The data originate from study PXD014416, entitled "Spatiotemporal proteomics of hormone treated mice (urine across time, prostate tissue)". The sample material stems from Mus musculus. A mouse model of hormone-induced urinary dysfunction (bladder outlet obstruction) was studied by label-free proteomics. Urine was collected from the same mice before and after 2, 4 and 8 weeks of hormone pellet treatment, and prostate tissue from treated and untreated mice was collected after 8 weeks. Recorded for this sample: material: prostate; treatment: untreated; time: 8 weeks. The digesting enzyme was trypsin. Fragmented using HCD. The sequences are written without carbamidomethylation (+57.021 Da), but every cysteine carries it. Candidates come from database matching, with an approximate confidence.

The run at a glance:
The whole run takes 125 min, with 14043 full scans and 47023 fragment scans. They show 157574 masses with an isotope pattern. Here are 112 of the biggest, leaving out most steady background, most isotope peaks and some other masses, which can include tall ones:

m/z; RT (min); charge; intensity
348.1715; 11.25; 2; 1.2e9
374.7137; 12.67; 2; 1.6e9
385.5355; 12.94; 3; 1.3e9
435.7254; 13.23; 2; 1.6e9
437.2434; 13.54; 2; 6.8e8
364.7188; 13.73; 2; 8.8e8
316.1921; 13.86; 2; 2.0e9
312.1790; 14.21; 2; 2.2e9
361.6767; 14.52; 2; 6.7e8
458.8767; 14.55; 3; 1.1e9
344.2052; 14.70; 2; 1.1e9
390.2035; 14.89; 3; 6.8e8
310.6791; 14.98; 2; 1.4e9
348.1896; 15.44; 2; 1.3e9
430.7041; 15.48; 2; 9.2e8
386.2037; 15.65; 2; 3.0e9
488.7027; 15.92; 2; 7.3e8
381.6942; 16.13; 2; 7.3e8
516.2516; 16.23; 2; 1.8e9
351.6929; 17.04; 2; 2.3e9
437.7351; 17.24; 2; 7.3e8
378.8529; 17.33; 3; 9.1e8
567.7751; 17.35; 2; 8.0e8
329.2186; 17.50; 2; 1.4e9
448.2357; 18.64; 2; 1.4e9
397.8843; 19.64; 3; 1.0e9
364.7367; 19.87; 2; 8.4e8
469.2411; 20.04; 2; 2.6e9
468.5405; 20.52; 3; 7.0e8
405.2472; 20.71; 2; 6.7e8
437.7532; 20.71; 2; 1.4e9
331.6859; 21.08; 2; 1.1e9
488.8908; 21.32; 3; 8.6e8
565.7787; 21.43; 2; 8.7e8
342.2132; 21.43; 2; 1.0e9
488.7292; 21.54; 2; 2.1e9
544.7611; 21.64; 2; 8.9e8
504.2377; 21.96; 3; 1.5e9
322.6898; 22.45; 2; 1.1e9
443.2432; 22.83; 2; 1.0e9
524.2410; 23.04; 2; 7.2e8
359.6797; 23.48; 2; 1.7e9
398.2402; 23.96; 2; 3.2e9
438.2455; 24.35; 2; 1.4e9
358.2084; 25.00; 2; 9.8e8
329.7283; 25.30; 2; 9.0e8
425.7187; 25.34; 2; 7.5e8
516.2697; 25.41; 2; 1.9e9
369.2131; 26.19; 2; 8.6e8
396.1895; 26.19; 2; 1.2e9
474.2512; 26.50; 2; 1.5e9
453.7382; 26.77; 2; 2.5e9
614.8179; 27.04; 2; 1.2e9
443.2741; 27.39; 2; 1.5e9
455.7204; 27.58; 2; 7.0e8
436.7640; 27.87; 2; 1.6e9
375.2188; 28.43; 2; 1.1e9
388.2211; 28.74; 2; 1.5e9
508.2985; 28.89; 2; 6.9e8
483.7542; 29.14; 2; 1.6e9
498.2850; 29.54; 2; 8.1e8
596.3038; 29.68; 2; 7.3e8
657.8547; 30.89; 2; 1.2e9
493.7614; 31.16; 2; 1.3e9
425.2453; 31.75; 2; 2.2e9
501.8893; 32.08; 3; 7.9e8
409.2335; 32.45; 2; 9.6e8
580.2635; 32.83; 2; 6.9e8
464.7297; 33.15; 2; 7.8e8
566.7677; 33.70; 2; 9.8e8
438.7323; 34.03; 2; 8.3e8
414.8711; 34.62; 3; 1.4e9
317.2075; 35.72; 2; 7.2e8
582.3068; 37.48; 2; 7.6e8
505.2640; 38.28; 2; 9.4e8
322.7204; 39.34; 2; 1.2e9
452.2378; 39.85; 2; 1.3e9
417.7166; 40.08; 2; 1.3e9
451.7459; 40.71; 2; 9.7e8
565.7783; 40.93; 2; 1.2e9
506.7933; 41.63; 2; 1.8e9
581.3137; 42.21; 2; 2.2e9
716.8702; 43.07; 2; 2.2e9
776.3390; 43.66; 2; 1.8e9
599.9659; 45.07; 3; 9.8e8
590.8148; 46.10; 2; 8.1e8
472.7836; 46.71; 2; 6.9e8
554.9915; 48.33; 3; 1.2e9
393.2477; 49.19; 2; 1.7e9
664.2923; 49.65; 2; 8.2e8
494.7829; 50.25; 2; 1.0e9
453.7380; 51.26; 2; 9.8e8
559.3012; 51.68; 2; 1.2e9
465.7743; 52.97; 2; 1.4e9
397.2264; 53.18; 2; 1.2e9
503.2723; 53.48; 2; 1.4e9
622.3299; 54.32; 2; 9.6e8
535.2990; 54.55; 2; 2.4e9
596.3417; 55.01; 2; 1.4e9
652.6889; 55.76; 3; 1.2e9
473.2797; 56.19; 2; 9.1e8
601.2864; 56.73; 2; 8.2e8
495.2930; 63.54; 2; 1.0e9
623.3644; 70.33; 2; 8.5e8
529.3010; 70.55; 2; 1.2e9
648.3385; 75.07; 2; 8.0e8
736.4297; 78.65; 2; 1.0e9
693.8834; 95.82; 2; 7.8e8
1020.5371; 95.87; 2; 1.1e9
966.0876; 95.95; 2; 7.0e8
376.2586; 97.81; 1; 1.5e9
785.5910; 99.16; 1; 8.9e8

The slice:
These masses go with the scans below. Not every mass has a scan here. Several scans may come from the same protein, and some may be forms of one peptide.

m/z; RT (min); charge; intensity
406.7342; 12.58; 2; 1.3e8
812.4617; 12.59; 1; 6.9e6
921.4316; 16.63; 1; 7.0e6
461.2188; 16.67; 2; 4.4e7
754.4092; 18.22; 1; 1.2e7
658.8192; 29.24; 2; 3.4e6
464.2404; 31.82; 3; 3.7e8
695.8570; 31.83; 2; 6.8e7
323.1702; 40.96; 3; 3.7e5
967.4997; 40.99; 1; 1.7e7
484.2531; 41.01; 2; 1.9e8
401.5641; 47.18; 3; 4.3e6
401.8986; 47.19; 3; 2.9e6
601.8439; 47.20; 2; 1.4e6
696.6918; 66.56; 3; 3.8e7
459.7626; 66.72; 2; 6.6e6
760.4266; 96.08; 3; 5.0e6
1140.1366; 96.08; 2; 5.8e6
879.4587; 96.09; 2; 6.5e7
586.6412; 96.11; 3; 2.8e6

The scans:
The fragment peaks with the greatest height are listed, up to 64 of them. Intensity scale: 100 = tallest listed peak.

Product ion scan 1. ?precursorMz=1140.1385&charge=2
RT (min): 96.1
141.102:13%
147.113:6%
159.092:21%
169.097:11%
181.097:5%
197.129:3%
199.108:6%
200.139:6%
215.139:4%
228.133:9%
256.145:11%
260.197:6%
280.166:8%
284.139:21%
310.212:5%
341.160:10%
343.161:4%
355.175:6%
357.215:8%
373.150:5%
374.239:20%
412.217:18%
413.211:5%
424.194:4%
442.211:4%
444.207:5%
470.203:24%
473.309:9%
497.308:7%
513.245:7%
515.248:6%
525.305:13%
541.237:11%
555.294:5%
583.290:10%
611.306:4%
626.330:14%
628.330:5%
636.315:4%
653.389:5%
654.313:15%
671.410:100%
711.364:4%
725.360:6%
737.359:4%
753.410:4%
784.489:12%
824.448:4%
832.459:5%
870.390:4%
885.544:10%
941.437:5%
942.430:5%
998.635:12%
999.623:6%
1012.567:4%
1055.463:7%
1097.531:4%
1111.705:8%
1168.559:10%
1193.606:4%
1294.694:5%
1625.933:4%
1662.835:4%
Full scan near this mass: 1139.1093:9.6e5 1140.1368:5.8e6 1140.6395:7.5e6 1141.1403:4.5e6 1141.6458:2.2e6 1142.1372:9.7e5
Likeliest peptide: APWGELATDNIILTIPTVNLK
Certainty: very high, 99%
Lower-ranked matches: n/a
Protein: TRPM8 channel-associated factor 3 (Tcaf3, Q6QR59)
Matched peaks: 147.113 = y1+; 260.197 = y2+; 374.239 = y3+; 473.309 = y4+; 671.410 = y6+; 784.489 = y7+; 885.544 = y8+; 998.635 = y9+; 1111.705 = y10+; 1625.933 = y15+; 169.097 = b2+; 355.175 = b3+; 541.237 = b5+; 654.313 = b6+; 725.360 = b7+; 941.437 = b9+; 1055.463 = b10+; 1168.559 = b11+; 357.215 = y3-NH3+; 653.389 = y6-H2O+; 636.315 = b6-H2O+; 141.102 = a2+; 513.245 = a5+; 626.330 = a6+; 181.097 = int PT-H2O; 197.129 = int LT-H2O; 199.108 = int PT; 200.139 = int NI-CO; 215.139 = int LT; 228.133 = int NI; 256.145 = int PW-CO; 284.139 = int PW; 341.160 = int PWG; 343.161 = int DNI; 373.150 = int WGE; 412.217 = int PTVN; 444.207 = int TDNI; 470.203 = int PWGE; 525.305 = int PTVNL; 583.290 = int PWGEL; 159.092 = imm W

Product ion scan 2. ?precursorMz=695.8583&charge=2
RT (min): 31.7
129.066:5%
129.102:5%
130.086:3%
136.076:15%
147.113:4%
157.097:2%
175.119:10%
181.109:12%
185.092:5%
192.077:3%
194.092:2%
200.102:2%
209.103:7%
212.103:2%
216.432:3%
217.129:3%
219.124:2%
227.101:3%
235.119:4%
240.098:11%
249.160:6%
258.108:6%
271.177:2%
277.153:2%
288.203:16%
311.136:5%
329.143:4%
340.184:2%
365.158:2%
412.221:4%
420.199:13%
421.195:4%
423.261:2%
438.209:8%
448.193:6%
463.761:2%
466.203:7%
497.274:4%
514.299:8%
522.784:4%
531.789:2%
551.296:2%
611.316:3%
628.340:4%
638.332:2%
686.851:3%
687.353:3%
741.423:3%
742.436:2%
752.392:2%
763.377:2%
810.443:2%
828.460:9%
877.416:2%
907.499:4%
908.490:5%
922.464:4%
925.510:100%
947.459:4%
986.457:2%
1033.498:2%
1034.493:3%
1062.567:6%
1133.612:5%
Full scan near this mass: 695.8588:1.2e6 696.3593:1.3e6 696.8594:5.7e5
Likeliest peptide: EQAHPSLNPELR
Certainty: very high, 99%
Lower-ranked matches: n/a
Protein: TRPM8 channel-associated factor 3 (Tcaf3, Q6QR59)
Matched peaks: 175.119 = y1+; 288.203 = y2+; 514.299 = y4+; 628.340 = y5+; 741.423 = y6+; 828.460 = y7+; 925.510 = y8+; 1062.567 = y9+; 531.789 = y9++; 1133.612 = y10+; 258.108 = b2+; 329.143 = b3+; 466.203 = b4+; 763.377 = b7+; 877.416 = b8+; 271.177 = y2-NH3+; 497.274 = y4-NH3+; 611.316 = y5-NH3+; 810.443 = y7-H2O+; 907.499 = y8-H2O+; 908.490 = y8-NH3+; 522.784 = y9-H2O++; 240.098 = b2-H2O+; 311.136 = b3-H2O+; 448.193 = b4-H2O+; 438.209 = a4+; 686.851 = prec-H2O++; 157.097 = int PS-CO; 181.109 = int AH-CO; 185.092 = int PS; 200.102 = int QA; 209.103 = int AH; 212.103 = int NP; 227.101 = int PE; 235.119 = int HP; 340.184 = int PEL; 412.221 = int PSLN; 687.353 = prec-H2O++ isotope

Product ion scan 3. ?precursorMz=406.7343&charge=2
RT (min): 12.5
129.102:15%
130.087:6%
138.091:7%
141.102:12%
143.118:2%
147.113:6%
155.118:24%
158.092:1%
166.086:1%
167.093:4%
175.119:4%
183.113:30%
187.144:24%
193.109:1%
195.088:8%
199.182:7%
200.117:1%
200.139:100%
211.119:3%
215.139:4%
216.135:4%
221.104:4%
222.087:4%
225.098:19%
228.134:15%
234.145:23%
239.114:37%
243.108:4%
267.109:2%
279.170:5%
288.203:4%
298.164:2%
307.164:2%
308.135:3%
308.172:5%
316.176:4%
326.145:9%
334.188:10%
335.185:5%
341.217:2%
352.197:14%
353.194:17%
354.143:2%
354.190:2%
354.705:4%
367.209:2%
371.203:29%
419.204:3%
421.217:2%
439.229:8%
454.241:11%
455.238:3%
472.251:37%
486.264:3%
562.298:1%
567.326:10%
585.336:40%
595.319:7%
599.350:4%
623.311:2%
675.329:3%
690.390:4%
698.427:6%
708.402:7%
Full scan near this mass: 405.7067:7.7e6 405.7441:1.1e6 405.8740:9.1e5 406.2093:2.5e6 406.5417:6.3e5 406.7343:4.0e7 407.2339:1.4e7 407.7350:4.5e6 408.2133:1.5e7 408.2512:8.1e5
Likeliest peptide: NLITHSK
Certainty: very high, 99%
Lower-ranked matches: n/a
Protein: TRPM8 channel-associated factor 3 (Tcaf3, Q6QR59)
Matched peaks: 147.113 = y1+; 234.145 = y2+; 371.203 = y3+; 472.251 = y4+; 585.336 = y5+; 228.134 = b2+; 341.217 = b3+; 129.102 = y1-H2O+; 130.087 = y1-NH3+; 216.135 = y2-H2O+; 353.194 = y3-H2O+; 454.241 = y4-H2O+; 567.326 = y5-H2O+; 562.298 = b5-NH3+; 200.139 = a2+; 187.144 = int IT-CO; 211.119 = int TH-CO; 215.139 = int IT; 221.104 = int TH-H2O; 225.098 = int HS; 239.114 = int TH; 308.135 = int THS-H2O; 326.145 = int THS; 334.188 = int ITH-H2O; 352.197 = int ITH; 439.229 = int ITHS

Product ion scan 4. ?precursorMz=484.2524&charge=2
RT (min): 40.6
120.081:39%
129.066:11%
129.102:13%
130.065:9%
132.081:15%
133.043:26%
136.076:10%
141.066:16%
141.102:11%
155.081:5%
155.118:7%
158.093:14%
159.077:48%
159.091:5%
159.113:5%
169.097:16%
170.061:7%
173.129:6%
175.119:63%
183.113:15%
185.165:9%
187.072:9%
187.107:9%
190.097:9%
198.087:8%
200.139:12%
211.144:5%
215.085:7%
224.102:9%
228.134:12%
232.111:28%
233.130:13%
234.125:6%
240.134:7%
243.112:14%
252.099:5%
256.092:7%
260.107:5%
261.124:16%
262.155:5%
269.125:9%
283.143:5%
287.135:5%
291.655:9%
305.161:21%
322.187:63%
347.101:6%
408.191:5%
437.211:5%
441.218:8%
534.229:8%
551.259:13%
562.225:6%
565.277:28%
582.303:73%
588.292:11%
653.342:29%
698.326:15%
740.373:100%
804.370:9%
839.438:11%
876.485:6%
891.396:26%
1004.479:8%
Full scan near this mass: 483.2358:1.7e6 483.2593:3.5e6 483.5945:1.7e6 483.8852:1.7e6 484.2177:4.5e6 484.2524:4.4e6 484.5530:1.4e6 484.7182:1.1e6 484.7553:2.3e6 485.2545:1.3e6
Likeliest peptide: GAVSAPYFR
Certainty: very high, 99%
Lower-ranked matches: n/a
Protein: TRPM8 channel-associated factor 3 (Tcaf3, Q6QR59)
Matched peaks: 175.119 = y1+; 322.187 = y2+; 582.303 = y4+; 291.655 = y4++; 653.342 = y5+; 740.373 = y6+; 839.438 = y7+; 129.066 = b2+; 228.134 = b3+; 158.093 = y1-NH3+; 305.161 = y2-NH3+; 565.277 = y4-NH3+; 283.143 = y4-NH3++; 200.139 = a3+; 141.066 = int SA-H2O; 141.102 = int AP-CO; 159.077 = int SA; 159.113 = int VS-CO; 169.097 = int AP; 187.107 = int VS; 233.130 = int PY-CO; 261.124 = int PY; 408.191 = int PYF; 120.081 = imm F; 136.076 = imm Y

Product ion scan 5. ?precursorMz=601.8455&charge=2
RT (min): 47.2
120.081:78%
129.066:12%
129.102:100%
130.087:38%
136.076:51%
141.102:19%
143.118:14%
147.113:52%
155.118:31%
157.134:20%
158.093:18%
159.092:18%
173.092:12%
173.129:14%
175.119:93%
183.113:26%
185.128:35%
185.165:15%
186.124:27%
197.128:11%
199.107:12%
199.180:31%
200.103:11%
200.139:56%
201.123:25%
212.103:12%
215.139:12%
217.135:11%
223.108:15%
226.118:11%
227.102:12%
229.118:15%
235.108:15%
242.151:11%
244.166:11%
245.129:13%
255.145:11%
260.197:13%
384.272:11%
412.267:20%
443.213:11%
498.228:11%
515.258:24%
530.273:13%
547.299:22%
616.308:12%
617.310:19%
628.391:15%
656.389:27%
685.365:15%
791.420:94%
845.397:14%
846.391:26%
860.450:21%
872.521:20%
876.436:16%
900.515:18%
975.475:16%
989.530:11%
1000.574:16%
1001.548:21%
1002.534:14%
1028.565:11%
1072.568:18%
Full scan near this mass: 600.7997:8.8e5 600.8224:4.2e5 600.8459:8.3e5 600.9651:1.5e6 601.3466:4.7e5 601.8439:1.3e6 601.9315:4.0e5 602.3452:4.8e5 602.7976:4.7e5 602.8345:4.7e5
Likeliest peptide: LAARPFPFQR
Certainty: high, 95%
Lower-ranked matches: n/a
Protein: TRPM8 channel-associated factor 3 (Tcaf3, Q6QR59)
Matched peaks: 175.119 = y1+; 547.299 = y4+; 791.420 = y6+; 185.128 = b2+; 412.267 = b4+; 656.389 = b6+; 900.515 = b8+; 1028.565 = b9+; 158.093 = y1-NH3+; 530.273 = y4-NH3+; 1072.568 = y9-NH3+; 157.134 = a2+; 384.272 = a4+; 628.391 = a6+; 1000.574 = a9+; 617.310 = int PFPFQ; 120.081 = imm F

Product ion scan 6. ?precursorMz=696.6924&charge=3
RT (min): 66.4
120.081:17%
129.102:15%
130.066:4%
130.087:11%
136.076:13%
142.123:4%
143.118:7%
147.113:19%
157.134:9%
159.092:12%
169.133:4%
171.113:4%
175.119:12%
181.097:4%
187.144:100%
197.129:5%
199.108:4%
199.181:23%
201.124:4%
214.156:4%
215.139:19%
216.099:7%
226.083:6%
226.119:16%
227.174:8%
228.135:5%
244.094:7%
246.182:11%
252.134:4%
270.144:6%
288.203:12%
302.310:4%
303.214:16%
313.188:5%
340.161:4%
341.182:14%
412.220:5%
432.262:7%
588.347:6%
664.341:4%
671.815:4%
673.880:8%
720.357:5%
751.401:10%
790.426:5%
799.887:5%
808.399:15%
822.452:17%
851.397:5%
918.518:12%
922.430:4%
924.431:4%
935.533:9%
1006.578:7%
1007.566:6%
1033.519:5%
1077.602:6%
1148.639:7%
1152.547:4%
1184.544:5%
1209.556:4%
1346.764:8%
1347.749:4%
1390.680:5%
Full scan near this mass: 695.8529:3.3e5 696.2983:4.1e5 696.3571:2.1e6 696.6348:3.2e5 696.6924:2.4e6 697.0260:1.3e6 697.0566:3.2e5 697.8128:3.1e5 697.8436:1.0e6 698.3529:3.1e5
Likeliest peptide: TLSGLPQNNEDKMNLWVK via the M+1 peak
Certainty: high, 90%
Lower-ranked matches: n/a
Protein: TRPM8 channel-associated factor 3 (Tcaf3, Q6QR59)
Matched peaks: 147.113 = y1+; 246.182 = y2+; 432.262 = y3+; 790.426 = y6+; 918.518 = y7+; 1390.680 = y11+; 808.399 = y13++; 215.139 = b2+; 129.102 = y1-H2O+; 130.087 = y1-NH3+; 799.887 = y13-NH3++; 197.129 = b2-H2O+; 341.182 = b4-H2O+; 187.144 = a2+; 340.161 = int PQN; 159.092 = imm W

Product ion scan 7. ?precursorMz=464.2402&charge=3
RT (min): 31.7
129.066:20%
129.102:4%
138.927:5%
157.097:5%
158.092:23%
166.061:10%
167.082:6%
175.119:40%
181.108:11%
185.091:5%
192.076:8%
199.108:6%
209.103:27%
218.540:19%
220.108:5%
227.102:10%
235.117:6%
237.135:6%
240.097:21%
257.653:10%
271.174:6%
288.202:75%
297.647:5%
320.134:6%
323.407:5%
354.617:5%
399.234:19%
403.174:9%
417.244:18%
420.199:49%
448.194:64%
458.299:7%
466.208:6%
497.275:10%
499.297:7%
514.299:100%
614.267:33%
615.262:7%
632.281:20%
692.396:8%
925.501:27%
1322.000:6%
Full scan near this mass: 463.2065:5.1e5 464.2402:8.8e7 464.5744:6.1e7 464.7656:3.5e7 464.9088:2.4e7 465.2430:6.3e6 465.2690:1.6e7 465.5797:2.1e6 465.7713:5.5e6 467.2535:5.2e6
Same neutral mass as scan 2, at another charge and at about the same time. The peaks in common include that scan's b4+, y1+, y2+, y4+ and y8+.
Likeliest peptide: EQAHPSLNPELR
Certainty: high, 90%
Lower-ranked matches: n/a
Protein: TRPM8 channel-associated factor 3 (Tcaf3, Q6QR59)
Matched peaks: 175.119 = y1+; 288.202 = y2+; 417.244 = y3+; 514.299 = y4+; 257.653 = y4++; 925.501 = y8+; 466.208 = b4+; 158.092 = y1-NH3+; 271.174 = y2-NH3+; 399.234 = y3-H2O+; 497.275 = y4-NH3+; 240.097 = b2-H2O+; 448.194 = b4-H2O+; 632.281 = b6-H2O+; 157.097 = int PS-CO; 167.082 = int PS-H2O; 181.108 = int AH-CO; 185.091 = int PS; 199.108 = int PE-CO; 209.103 = int AH; 227.102 = int PE; 235.117 = int HP

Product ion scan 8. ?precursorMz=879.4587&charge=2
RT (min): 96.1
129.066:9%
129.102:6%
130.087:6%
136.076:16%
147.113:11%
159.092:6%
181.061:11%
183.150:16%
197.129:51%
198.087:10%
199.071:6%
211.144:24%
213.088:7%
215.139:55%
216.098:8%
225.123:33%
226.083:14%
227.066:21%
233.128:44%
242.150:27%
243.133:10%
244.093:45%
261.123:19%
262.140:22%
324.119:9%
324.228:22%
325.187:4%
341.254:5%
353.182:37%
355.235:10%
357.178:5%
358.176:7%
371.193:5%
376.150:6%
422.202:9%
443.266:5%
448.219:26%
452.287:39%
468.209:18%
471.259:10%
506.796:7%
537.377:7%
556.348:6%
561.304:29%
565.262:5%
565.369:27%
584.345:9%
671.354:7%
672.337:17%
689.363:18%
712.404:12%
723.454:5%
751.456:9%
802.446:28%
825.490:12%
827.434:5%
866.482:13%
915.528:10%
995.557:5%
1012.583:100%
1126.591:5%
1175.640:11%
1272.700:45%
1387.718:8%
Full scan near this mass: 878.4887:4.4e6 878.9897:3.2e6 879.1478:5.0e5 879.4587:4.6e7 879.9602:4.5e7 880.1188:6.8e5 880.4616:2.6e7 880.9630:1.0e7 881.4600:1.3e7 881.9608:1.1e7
Likeliest peptide: ELQDPYPLLQLWDK
Certainty: very high, 99%
Lower-ranked matches: n/a
Protein: TRPM8 channel-associated factor 3 (Tcaf3, Q6QR59)
Matched peaks: 147.113 = y1+; 262.140 = y2+; 448.219 = y3+; 561.304 = y4+; 689.363 = y5+; 802.446 = y6+; 915.528 = y7+; 1012.583 = y8+; 506.796 = y8++; 1175.640 = y9+; 1272.700 = y10+; 1387.718 = y11+; 243.133 = b2+; 371.193 = b3+; 129.102 = y1-H2O+; 130.087 = y1-NH3+; 671.354 = y5-H2O+; 672.337 = y5-NH3+; 995.557 = y8-NH3+; 225.123 = b2-H2O+; 353.182 = b3-H2O+; 468.209 = b4-H2O+; 565.262 = b5-H2O+; 215.139 = a2+; 183.150 = int PL-CO; 211.144 = int PL; 213.088 = int DP; 216.098 = int QD-CO; 233.128 = int PY-CO; 242.150 = int LQ; 244.093 = int QD; 261.123 = int PY; 324.228 = int PLL; 355.235 = int LLQ; 357.178 = int LQD; 358.176 = int PYP; 376.150 = int DPY; 452.287 = int PLLQ; 471.259 = int PYPL; 565.369 = int PLLQL; 584.345 = int PYPLL; 712.404 = int PYPLLQ; 751.456 = int PLLQLW; 136.076 = imm Y; 159.092 = imm W

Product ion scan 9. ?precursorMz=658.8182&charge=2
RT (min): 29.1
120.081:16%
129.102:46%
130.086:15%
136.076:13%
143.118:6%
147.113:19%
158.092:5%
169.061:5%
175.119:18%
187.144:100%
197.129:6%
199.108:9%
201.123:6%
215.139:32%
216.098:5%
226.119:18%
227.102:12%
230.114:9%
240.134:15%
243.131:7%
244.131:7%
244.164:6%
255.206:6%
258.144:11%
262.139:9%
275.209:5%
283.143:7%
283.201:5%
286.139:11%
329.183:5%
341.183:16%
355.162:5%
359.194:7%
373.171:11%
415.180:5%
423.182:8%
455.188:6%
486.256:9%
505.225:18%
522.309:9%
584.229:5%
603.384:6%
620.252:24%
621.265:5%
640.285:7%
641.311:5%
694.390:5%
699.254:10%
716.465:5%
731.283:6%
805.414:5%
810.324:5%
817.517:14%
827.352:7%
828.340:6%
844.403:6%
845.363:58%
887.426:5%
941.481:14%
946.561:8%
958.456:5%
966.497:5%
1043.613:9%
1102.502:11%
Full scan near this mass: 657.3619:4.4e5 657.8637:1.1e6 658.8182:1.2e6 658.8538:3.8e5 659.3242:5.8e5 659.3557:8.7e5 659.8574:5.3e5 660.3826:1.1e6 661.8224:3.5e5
Likeliest peptide: TLSGLPQN[Deamidated]NEDK
Certainty: high, 95%
Lower-ranked matches: n/a
Protein: TRPM8 channel-associated factor 3 (Tcaf3, Q6QR59)
Matched peaks: 147.113 = y1+; 262.139 = y2+; 505.225 = y4+; 620.252 = y5+; 845.363 = y7+; 423.182 = y7++; 958.456 = y8+; 1102.502 = y10+; 215.139 = b2+; 359.194 = b4+; 129.102 = y1-H2O+; 130.086 = y1-NH3+; 244.131 = y2-H2O+; 373.171 = y3-H2O+; 731.283 = y6-NH3+; 827.352 = y7-H2O+; 828.340 = y7-NH3+; 197.129 = b2-H2O+; 341.183 = b4-H2O+; 187.144 = a2+; 201.123 = int LS; 226.119 = int PQ; 240.134 = int LSG-H2O; 258.144 = int LSG; 455.188 = int PQN[Deamidated]N; 584.229 = int PQN[Deamidated]NE; 699.254 = int PQN[Deamidated]NED

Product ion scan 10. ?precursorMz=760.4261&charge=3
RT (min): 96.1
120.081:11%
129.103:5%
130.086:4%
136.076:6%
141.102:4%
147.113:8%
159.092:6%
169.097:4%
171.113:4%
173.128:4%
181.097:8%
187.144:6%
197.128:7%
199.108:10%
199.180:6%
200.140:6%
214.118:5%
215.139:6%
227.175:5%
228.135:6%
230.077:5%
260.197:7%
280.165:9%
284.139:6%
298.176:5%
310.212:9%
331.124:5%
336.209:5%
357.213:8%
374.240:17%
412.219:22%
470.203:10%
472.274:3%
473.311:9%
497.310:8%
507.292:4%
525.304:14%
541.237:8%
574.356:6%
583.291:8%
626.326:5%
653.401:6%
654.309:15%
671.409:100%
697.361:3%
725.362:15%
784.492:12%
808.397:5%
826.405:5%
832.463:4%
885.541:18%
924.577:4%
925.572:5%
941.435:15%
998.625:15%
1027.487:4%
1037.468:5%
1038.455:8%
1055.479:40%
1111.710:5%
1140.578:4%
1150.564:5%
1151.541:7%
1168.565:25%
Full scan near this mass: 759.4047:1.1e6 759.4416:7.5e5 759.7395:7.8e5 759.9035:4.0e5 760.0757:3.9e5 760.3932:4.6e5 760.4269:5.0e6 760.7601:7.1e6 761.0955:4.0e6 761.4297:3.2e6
Same neutral mass as scan 1, in a different charge state and at about the same time. Shared peaks include scan 1's y2+, y3+, y4+, y6+, y7+, y8+, y9+ and y10+.
Likeliest peptide: APWGELATDNIILTIPTVNLK
Certainty: very high, 99%
Lower-ranked matches: n/a
Protein: TRPM8 channel-associated factor 3 (Tcaf3, Q6QR59)
Matched peaks: 147.113 = y1+; 260.197 = y2+; 374.240 = y3+; 473.311 = y4+; 574.356 = y5+; 671.409 = y6+; 336.209 = y6++; 784.492 = y7+; 885.541 = y8+; 998.625 = y9+; 1111.710 = y10+; 169.097 = b2+; 541.237 = b5+; 725.362 = b7+; 826.405 = b8+; 941.435 = b9+; 1055.479 = b10+; 1168.565 = b11+; 129.103 = y1-H2O+; 130.086 = y1-NH3+; 357.213 = y3-NH3+; 653.401 = y6-H2O+; 808.397 = b8-H2O+; 1037.468 = b10-H2O+; 1038.455 = b10-NH3+; 1151.541 = b11-NH3+; 141.102 = a2+; 1027.487 = a10+; 171.113 = int PT-CO; 181.097 = int PT-H2O; 187.144 = int LT-CO; 197.128 = int LT-H2O; 199.108 = int PT; 199.180 = int II-CO; 200.140 = int NI-CO; 214.118 = int VN; 215.139 = int LT; 227.175 = int II; 228.135 = int NI; 230.077 = int DN; 280.165 = int PTV-H2O; 284.139 = int PW; 298.176 = int PTV; 331.124 = int TDN; 412.219 = int PTVN; 470.203 = int PWGE; 525.304 = int PTVNL; 583.291 = int PWGEL; 159.092 = imm W

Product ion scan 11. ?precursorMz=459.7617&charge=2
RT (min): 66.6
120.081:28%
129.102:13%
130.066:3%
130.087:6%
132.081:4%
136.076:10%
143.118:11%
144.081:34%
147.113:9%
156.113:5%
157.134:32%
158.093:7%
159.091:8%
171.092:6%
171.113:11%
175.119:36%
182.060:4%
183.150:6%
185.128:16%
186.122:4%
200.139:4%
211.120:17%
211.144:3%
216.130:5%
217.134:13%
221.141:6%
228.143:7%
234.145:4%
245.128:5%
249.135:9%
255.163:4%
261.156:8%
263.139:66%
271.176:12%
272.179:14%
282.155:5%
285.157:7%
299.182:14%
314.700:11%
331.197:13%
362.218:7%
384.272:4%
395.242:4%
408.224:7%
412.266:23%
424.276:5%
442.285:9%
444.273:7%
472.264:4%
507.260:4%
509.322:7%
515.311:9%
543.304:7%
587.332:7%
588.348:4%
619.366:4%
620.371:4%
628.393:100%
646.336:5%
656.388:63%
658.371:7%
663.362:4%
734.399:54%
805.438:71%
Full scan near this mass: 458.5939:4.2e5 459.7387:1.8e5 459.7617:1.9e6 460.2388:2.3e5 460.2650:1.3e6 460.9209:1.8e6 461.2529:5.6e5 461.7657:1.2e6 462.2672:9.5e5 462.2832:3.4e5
Against scan 5, this peptide measures about 284.17 Da lighter. Recurring here: that scan's b2+, b4+ and b6+. Shifted by that mass: that scan's y4+ to 263.139 (y2+ here), y6+ to 507.260 (y4+ here).
Likeliest peptide: LAARPFPF
Certainty: very high, 99%
Lower-ranked matches: n/a
Protein: TRPM8 channel-associated factor 3 (Tcaf3, Q6QR59)
Matched peaks: 263.139 = y2+; 507.260 = y4+; 663.362 = y5+; 734.399 = y6+; 805.438 = y7+; 185.128 = b2+; 412.266 = b4+; 509.322 = b5+; 255.163 = b5++; 656.388 = b6+; 245.128 = y2-H2O+; 646.336 = y5-NH3+; 395.242 = b4-NH3+; 157.134 = a2+; 384.272 = a4+; 628.393 = a6+; 228.143 = int AR; 299.182 = int AAR; 472.264 = int ARPF; 120.081 = imm F

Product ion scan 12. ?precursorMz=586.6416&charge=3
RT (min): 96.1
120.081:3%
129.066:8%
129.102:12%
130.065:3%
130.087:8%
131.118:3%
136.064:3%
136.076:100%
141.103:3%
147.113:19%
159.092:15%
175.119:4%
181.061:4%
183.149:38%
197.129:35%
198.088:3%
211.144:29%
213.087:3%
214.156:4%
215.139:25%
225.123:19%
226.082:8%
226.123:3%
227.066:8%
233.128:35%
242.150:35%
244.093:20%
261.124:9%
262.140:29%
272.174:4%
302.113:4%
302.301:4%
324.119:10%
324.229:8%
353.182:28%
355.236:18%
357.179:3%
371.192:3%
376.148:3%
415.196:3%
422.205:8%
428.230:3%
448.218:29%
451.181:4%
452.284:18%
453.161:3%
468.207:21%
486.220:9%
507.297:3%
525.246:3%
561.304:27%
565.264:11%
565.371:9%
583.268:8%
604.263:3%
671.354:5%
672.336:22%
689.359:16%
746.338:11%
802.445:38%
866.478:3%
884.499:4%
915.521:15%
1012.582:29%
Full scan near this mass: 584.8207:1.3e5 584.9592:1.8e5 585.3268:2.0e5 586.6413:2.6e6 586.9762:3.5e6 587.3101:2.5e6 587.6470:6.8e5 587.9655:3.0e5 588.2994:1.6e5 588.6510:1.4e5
The same neutral mass as scan 8, at another charge and at about the same time. Recurring here: that scan's y1+, y2+, y3+, y4+, y5+, y6+, y7+ and y8+.
Likeliest peptide: ELQDPYPLLQLWDK
Certainty: very high, 99%
Lower-ranked matches: n/a
Protein: TRPM8 channel-associated factor 3 (Tcaf3, Q6QR59)
Matched peaks: 147.113 = y1+; 262.140 = y2+; 448.218 = y3+; 561.304 = y4+; 689.359 = y5+; 802.445 = y6+; 915.521 = y7+; 1012.582 = y8+; 371.192 = b3+; 486.220 = b4+; 583.268 = b5+; 746.338 = b6+; 129.102 = y1-H2O+; 130.087 = y1-NH3+; 671.354 = y5-H2O+; 672.336 = y5-NH3+; 225.123 = b2-H2O+; 353.182 = b3-H2O+; 468.207 = b4-H2O+; 565.264 = b5-H2O+; 215.139 = a2+; 183.149 = int PL-CO; 211.144 = int PL; 213.087 = int DP; 214.156 = int LQ-CO; 233.128 = int PY-CO; 242.150 = int LQ; 244.093 = int QD; 261.124 = int PY; 302.113 = int WD; 324.229 = int PLL; 355.236 = int LLQ; 357.179 = int LQD; 376.148 = int DPY; 415.196 = int LWD; 428.230 = int QLW; 452.284 = int PLLQ; 565.371 = int PLLQL; 136.076 = imm Y; 159.092 = imm W

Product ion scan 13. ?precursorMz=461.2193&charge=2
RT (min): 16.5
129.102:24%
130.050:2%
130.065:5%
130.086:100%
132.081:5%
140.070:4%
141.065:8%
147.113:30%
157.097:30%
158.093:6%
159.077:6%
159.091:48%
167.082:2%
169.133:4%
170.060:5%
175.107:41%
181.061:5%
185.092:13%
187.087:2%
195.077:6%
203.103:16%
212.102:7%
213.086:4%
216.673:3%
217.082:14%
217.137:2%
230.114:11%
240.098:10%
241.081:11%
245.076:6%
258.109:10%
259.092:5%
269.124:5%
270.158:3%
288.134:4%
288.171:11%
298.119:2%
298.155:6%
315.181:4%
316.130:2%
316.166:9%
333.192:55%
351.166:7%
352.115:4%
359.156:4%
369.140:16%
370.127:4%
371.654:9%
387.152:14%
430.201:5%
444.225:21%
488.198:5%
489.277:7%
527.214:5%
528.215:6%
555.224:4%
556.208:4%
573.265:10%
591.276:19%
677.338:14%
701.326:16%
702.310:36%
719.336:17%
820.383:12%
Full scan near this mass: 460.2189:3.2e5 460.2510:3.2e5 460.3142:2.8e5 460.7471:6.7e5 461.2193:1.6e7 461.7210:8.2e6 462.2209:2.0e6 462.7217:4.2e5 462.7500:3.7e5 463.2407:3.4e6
Likeliest peptide: TTQEEWK
Certainty: very high, 99%
Lower-ranked matches: n/a
Protein: TRPM8 channel-associated factor 3 (Tcaf3, Q6QR59)
Matched peaks: 147.113 = y1+; 333.192 = y2+; 591.276 = y4+; 719.336 = y5+; 820.383 = y6+; 203.103 = b2+; 129.102 = y1-H2O+; 130.086 = y1-NH3+; 315.181 = y2-H2O+; 316.166 = y2-NH3+; 444.225 = y3-H2O+; 573.265 = y4-H2O+; 701.326 = y5-H2O+; 702.310 = y5-NH3+; 351.166 = y5-H2O++; 185.092 = b2-H2O+; 175.107 = a2+; 212.102 = int TQ-H2O; 230.114 = int TQ; 240.098 = int QE-H2O; 241.081 = int EE-H2O; 258.109 = int QE; 259.092 = int EE; 288.134 = int EW-CO; 298.119 = int EW-H2O; 316.130 = int EW; 359.156 = int TQE; 369.140 = int QEE-H2O; 387.152 = int QEE; 488.198 = int TQEE; 159.091 = imm W

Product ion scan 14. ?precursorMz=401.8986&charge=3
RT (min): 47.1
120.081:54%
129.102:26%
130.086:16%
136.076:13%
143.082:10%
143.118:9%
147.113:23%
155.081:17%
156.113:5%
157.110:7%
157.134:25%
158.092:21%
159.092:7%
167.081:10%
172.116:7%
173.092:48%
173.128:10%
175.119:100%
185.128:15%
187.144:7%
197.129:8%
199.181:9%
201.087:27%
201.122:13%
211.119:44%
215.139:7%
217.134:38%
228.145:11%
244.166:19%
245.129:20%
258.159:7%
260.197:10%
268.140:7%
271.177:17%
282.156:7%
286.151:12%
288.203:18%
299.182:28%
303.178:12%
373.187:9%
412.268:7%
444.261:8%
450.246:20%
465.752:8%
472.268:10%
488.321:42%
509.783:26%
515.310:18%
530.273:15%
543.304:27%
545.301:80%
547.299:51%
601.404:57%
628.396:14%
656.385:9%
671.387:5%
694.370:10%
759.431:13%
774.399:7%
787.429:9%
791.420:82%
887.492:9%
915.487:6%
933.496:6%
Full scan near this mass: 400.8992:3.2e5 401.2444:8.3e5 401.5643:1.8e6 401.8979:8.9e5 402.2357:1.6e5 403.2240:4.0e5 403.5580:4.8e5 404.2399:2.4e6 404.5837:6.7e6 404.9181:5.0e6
Likeliest peptide: LAARPFPFQR via the M+1 peak
Certainty: very high, 99%
Lower-ranked matches: n/a
Protein: TRPM8 channel-associated factor 3 (Tcaf3, Q6QR59)
Matched peaks: 175.119 = y1+; 303.178 = y2+; 450.246 = y3+; 547.299 = y4+; 694.370 = y5+; 791.420 = y6+; 509.783 = y8++; 545.301 = y9++; 185.128 = b2+; 412.268 = b4+; 656.385 = b6+; 157.110 = y1-H2O+; 158.092 = y1-NH3+; 286.151 = y2-NH3+; 530.273 = y4-NH3+; 774.399 = y6-NH3+; 465.752 = y7-NH3++; 157.134 = a2+; 628.396 = a6+; 143.082 = int AA; 217.134 = int PF-CO; 228.145 = int AR; 245.129 = int PF; 299.182 = int AAR; 373.187 = int PFQ; 472.268 = int ARPF; 120.081 = imm F

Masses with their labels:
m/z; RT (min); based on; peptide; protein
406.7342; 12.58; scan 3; NLITHSK; Tcaf3
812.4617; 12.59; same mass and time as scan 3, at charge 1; NLITHSK; Tcaf3
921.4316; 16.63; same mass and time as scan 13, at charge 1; TTQEEWK; Tcaf3
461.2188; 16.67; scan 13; TTQEEWK; Tcaf3
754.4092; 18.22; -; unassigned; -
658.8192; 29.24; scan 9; TLSGLPQN[Deamidated]NEDK; Tcaf3
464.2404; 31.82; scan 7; EQAHPSLNPELR; Tcaf3
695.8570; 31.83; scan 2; EQAHPSLNPELR; Tcaf3
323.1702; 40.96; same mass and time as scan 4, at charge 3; GAVSAPYFR; Tcaf3
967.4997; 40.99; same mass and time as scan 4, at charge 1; GAVSAPYFR; Tcaf3
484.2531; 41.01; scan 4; GAVSAPYFR; Tcaf3
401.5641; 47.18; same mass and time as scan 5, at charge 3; LAARPFPFQR; Tcaf3
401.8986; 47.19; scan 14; LAARPFPFQR via the M+1 peak; Tcaf3
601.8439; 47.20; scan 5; LAARPFPFQR; Tcaf3
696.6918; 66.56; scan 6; TLSGLPQNNEDKMNLWVK via the M+1 peak; Tcaf3
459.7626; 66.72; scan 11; LAARPFPF; Tcaf3
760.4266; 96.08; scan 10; APWGELATDNIILTIPTVNLK; Tcaf3
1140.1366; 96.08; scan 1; APWGELATDNIILTIPTVNLK; Tcaf3
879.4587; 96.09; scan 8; ELQDPYPLLQLWDK; Tcaf3
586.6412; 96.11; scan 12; ELQDPYPLLQLWDK; Tcaf3

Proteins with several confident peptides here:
- Scans 1, 2, 3, 4, 5, 6, 7, 8, 9, 10, 11, 12, 13 and 14: 10 peptides of TRPM8 channel-associated factor 3 (Tcaf3, Q6QR59). These scans cover residues 624-632, 636-684, 692-701, 787-798 and 845-862 of its 914 residues.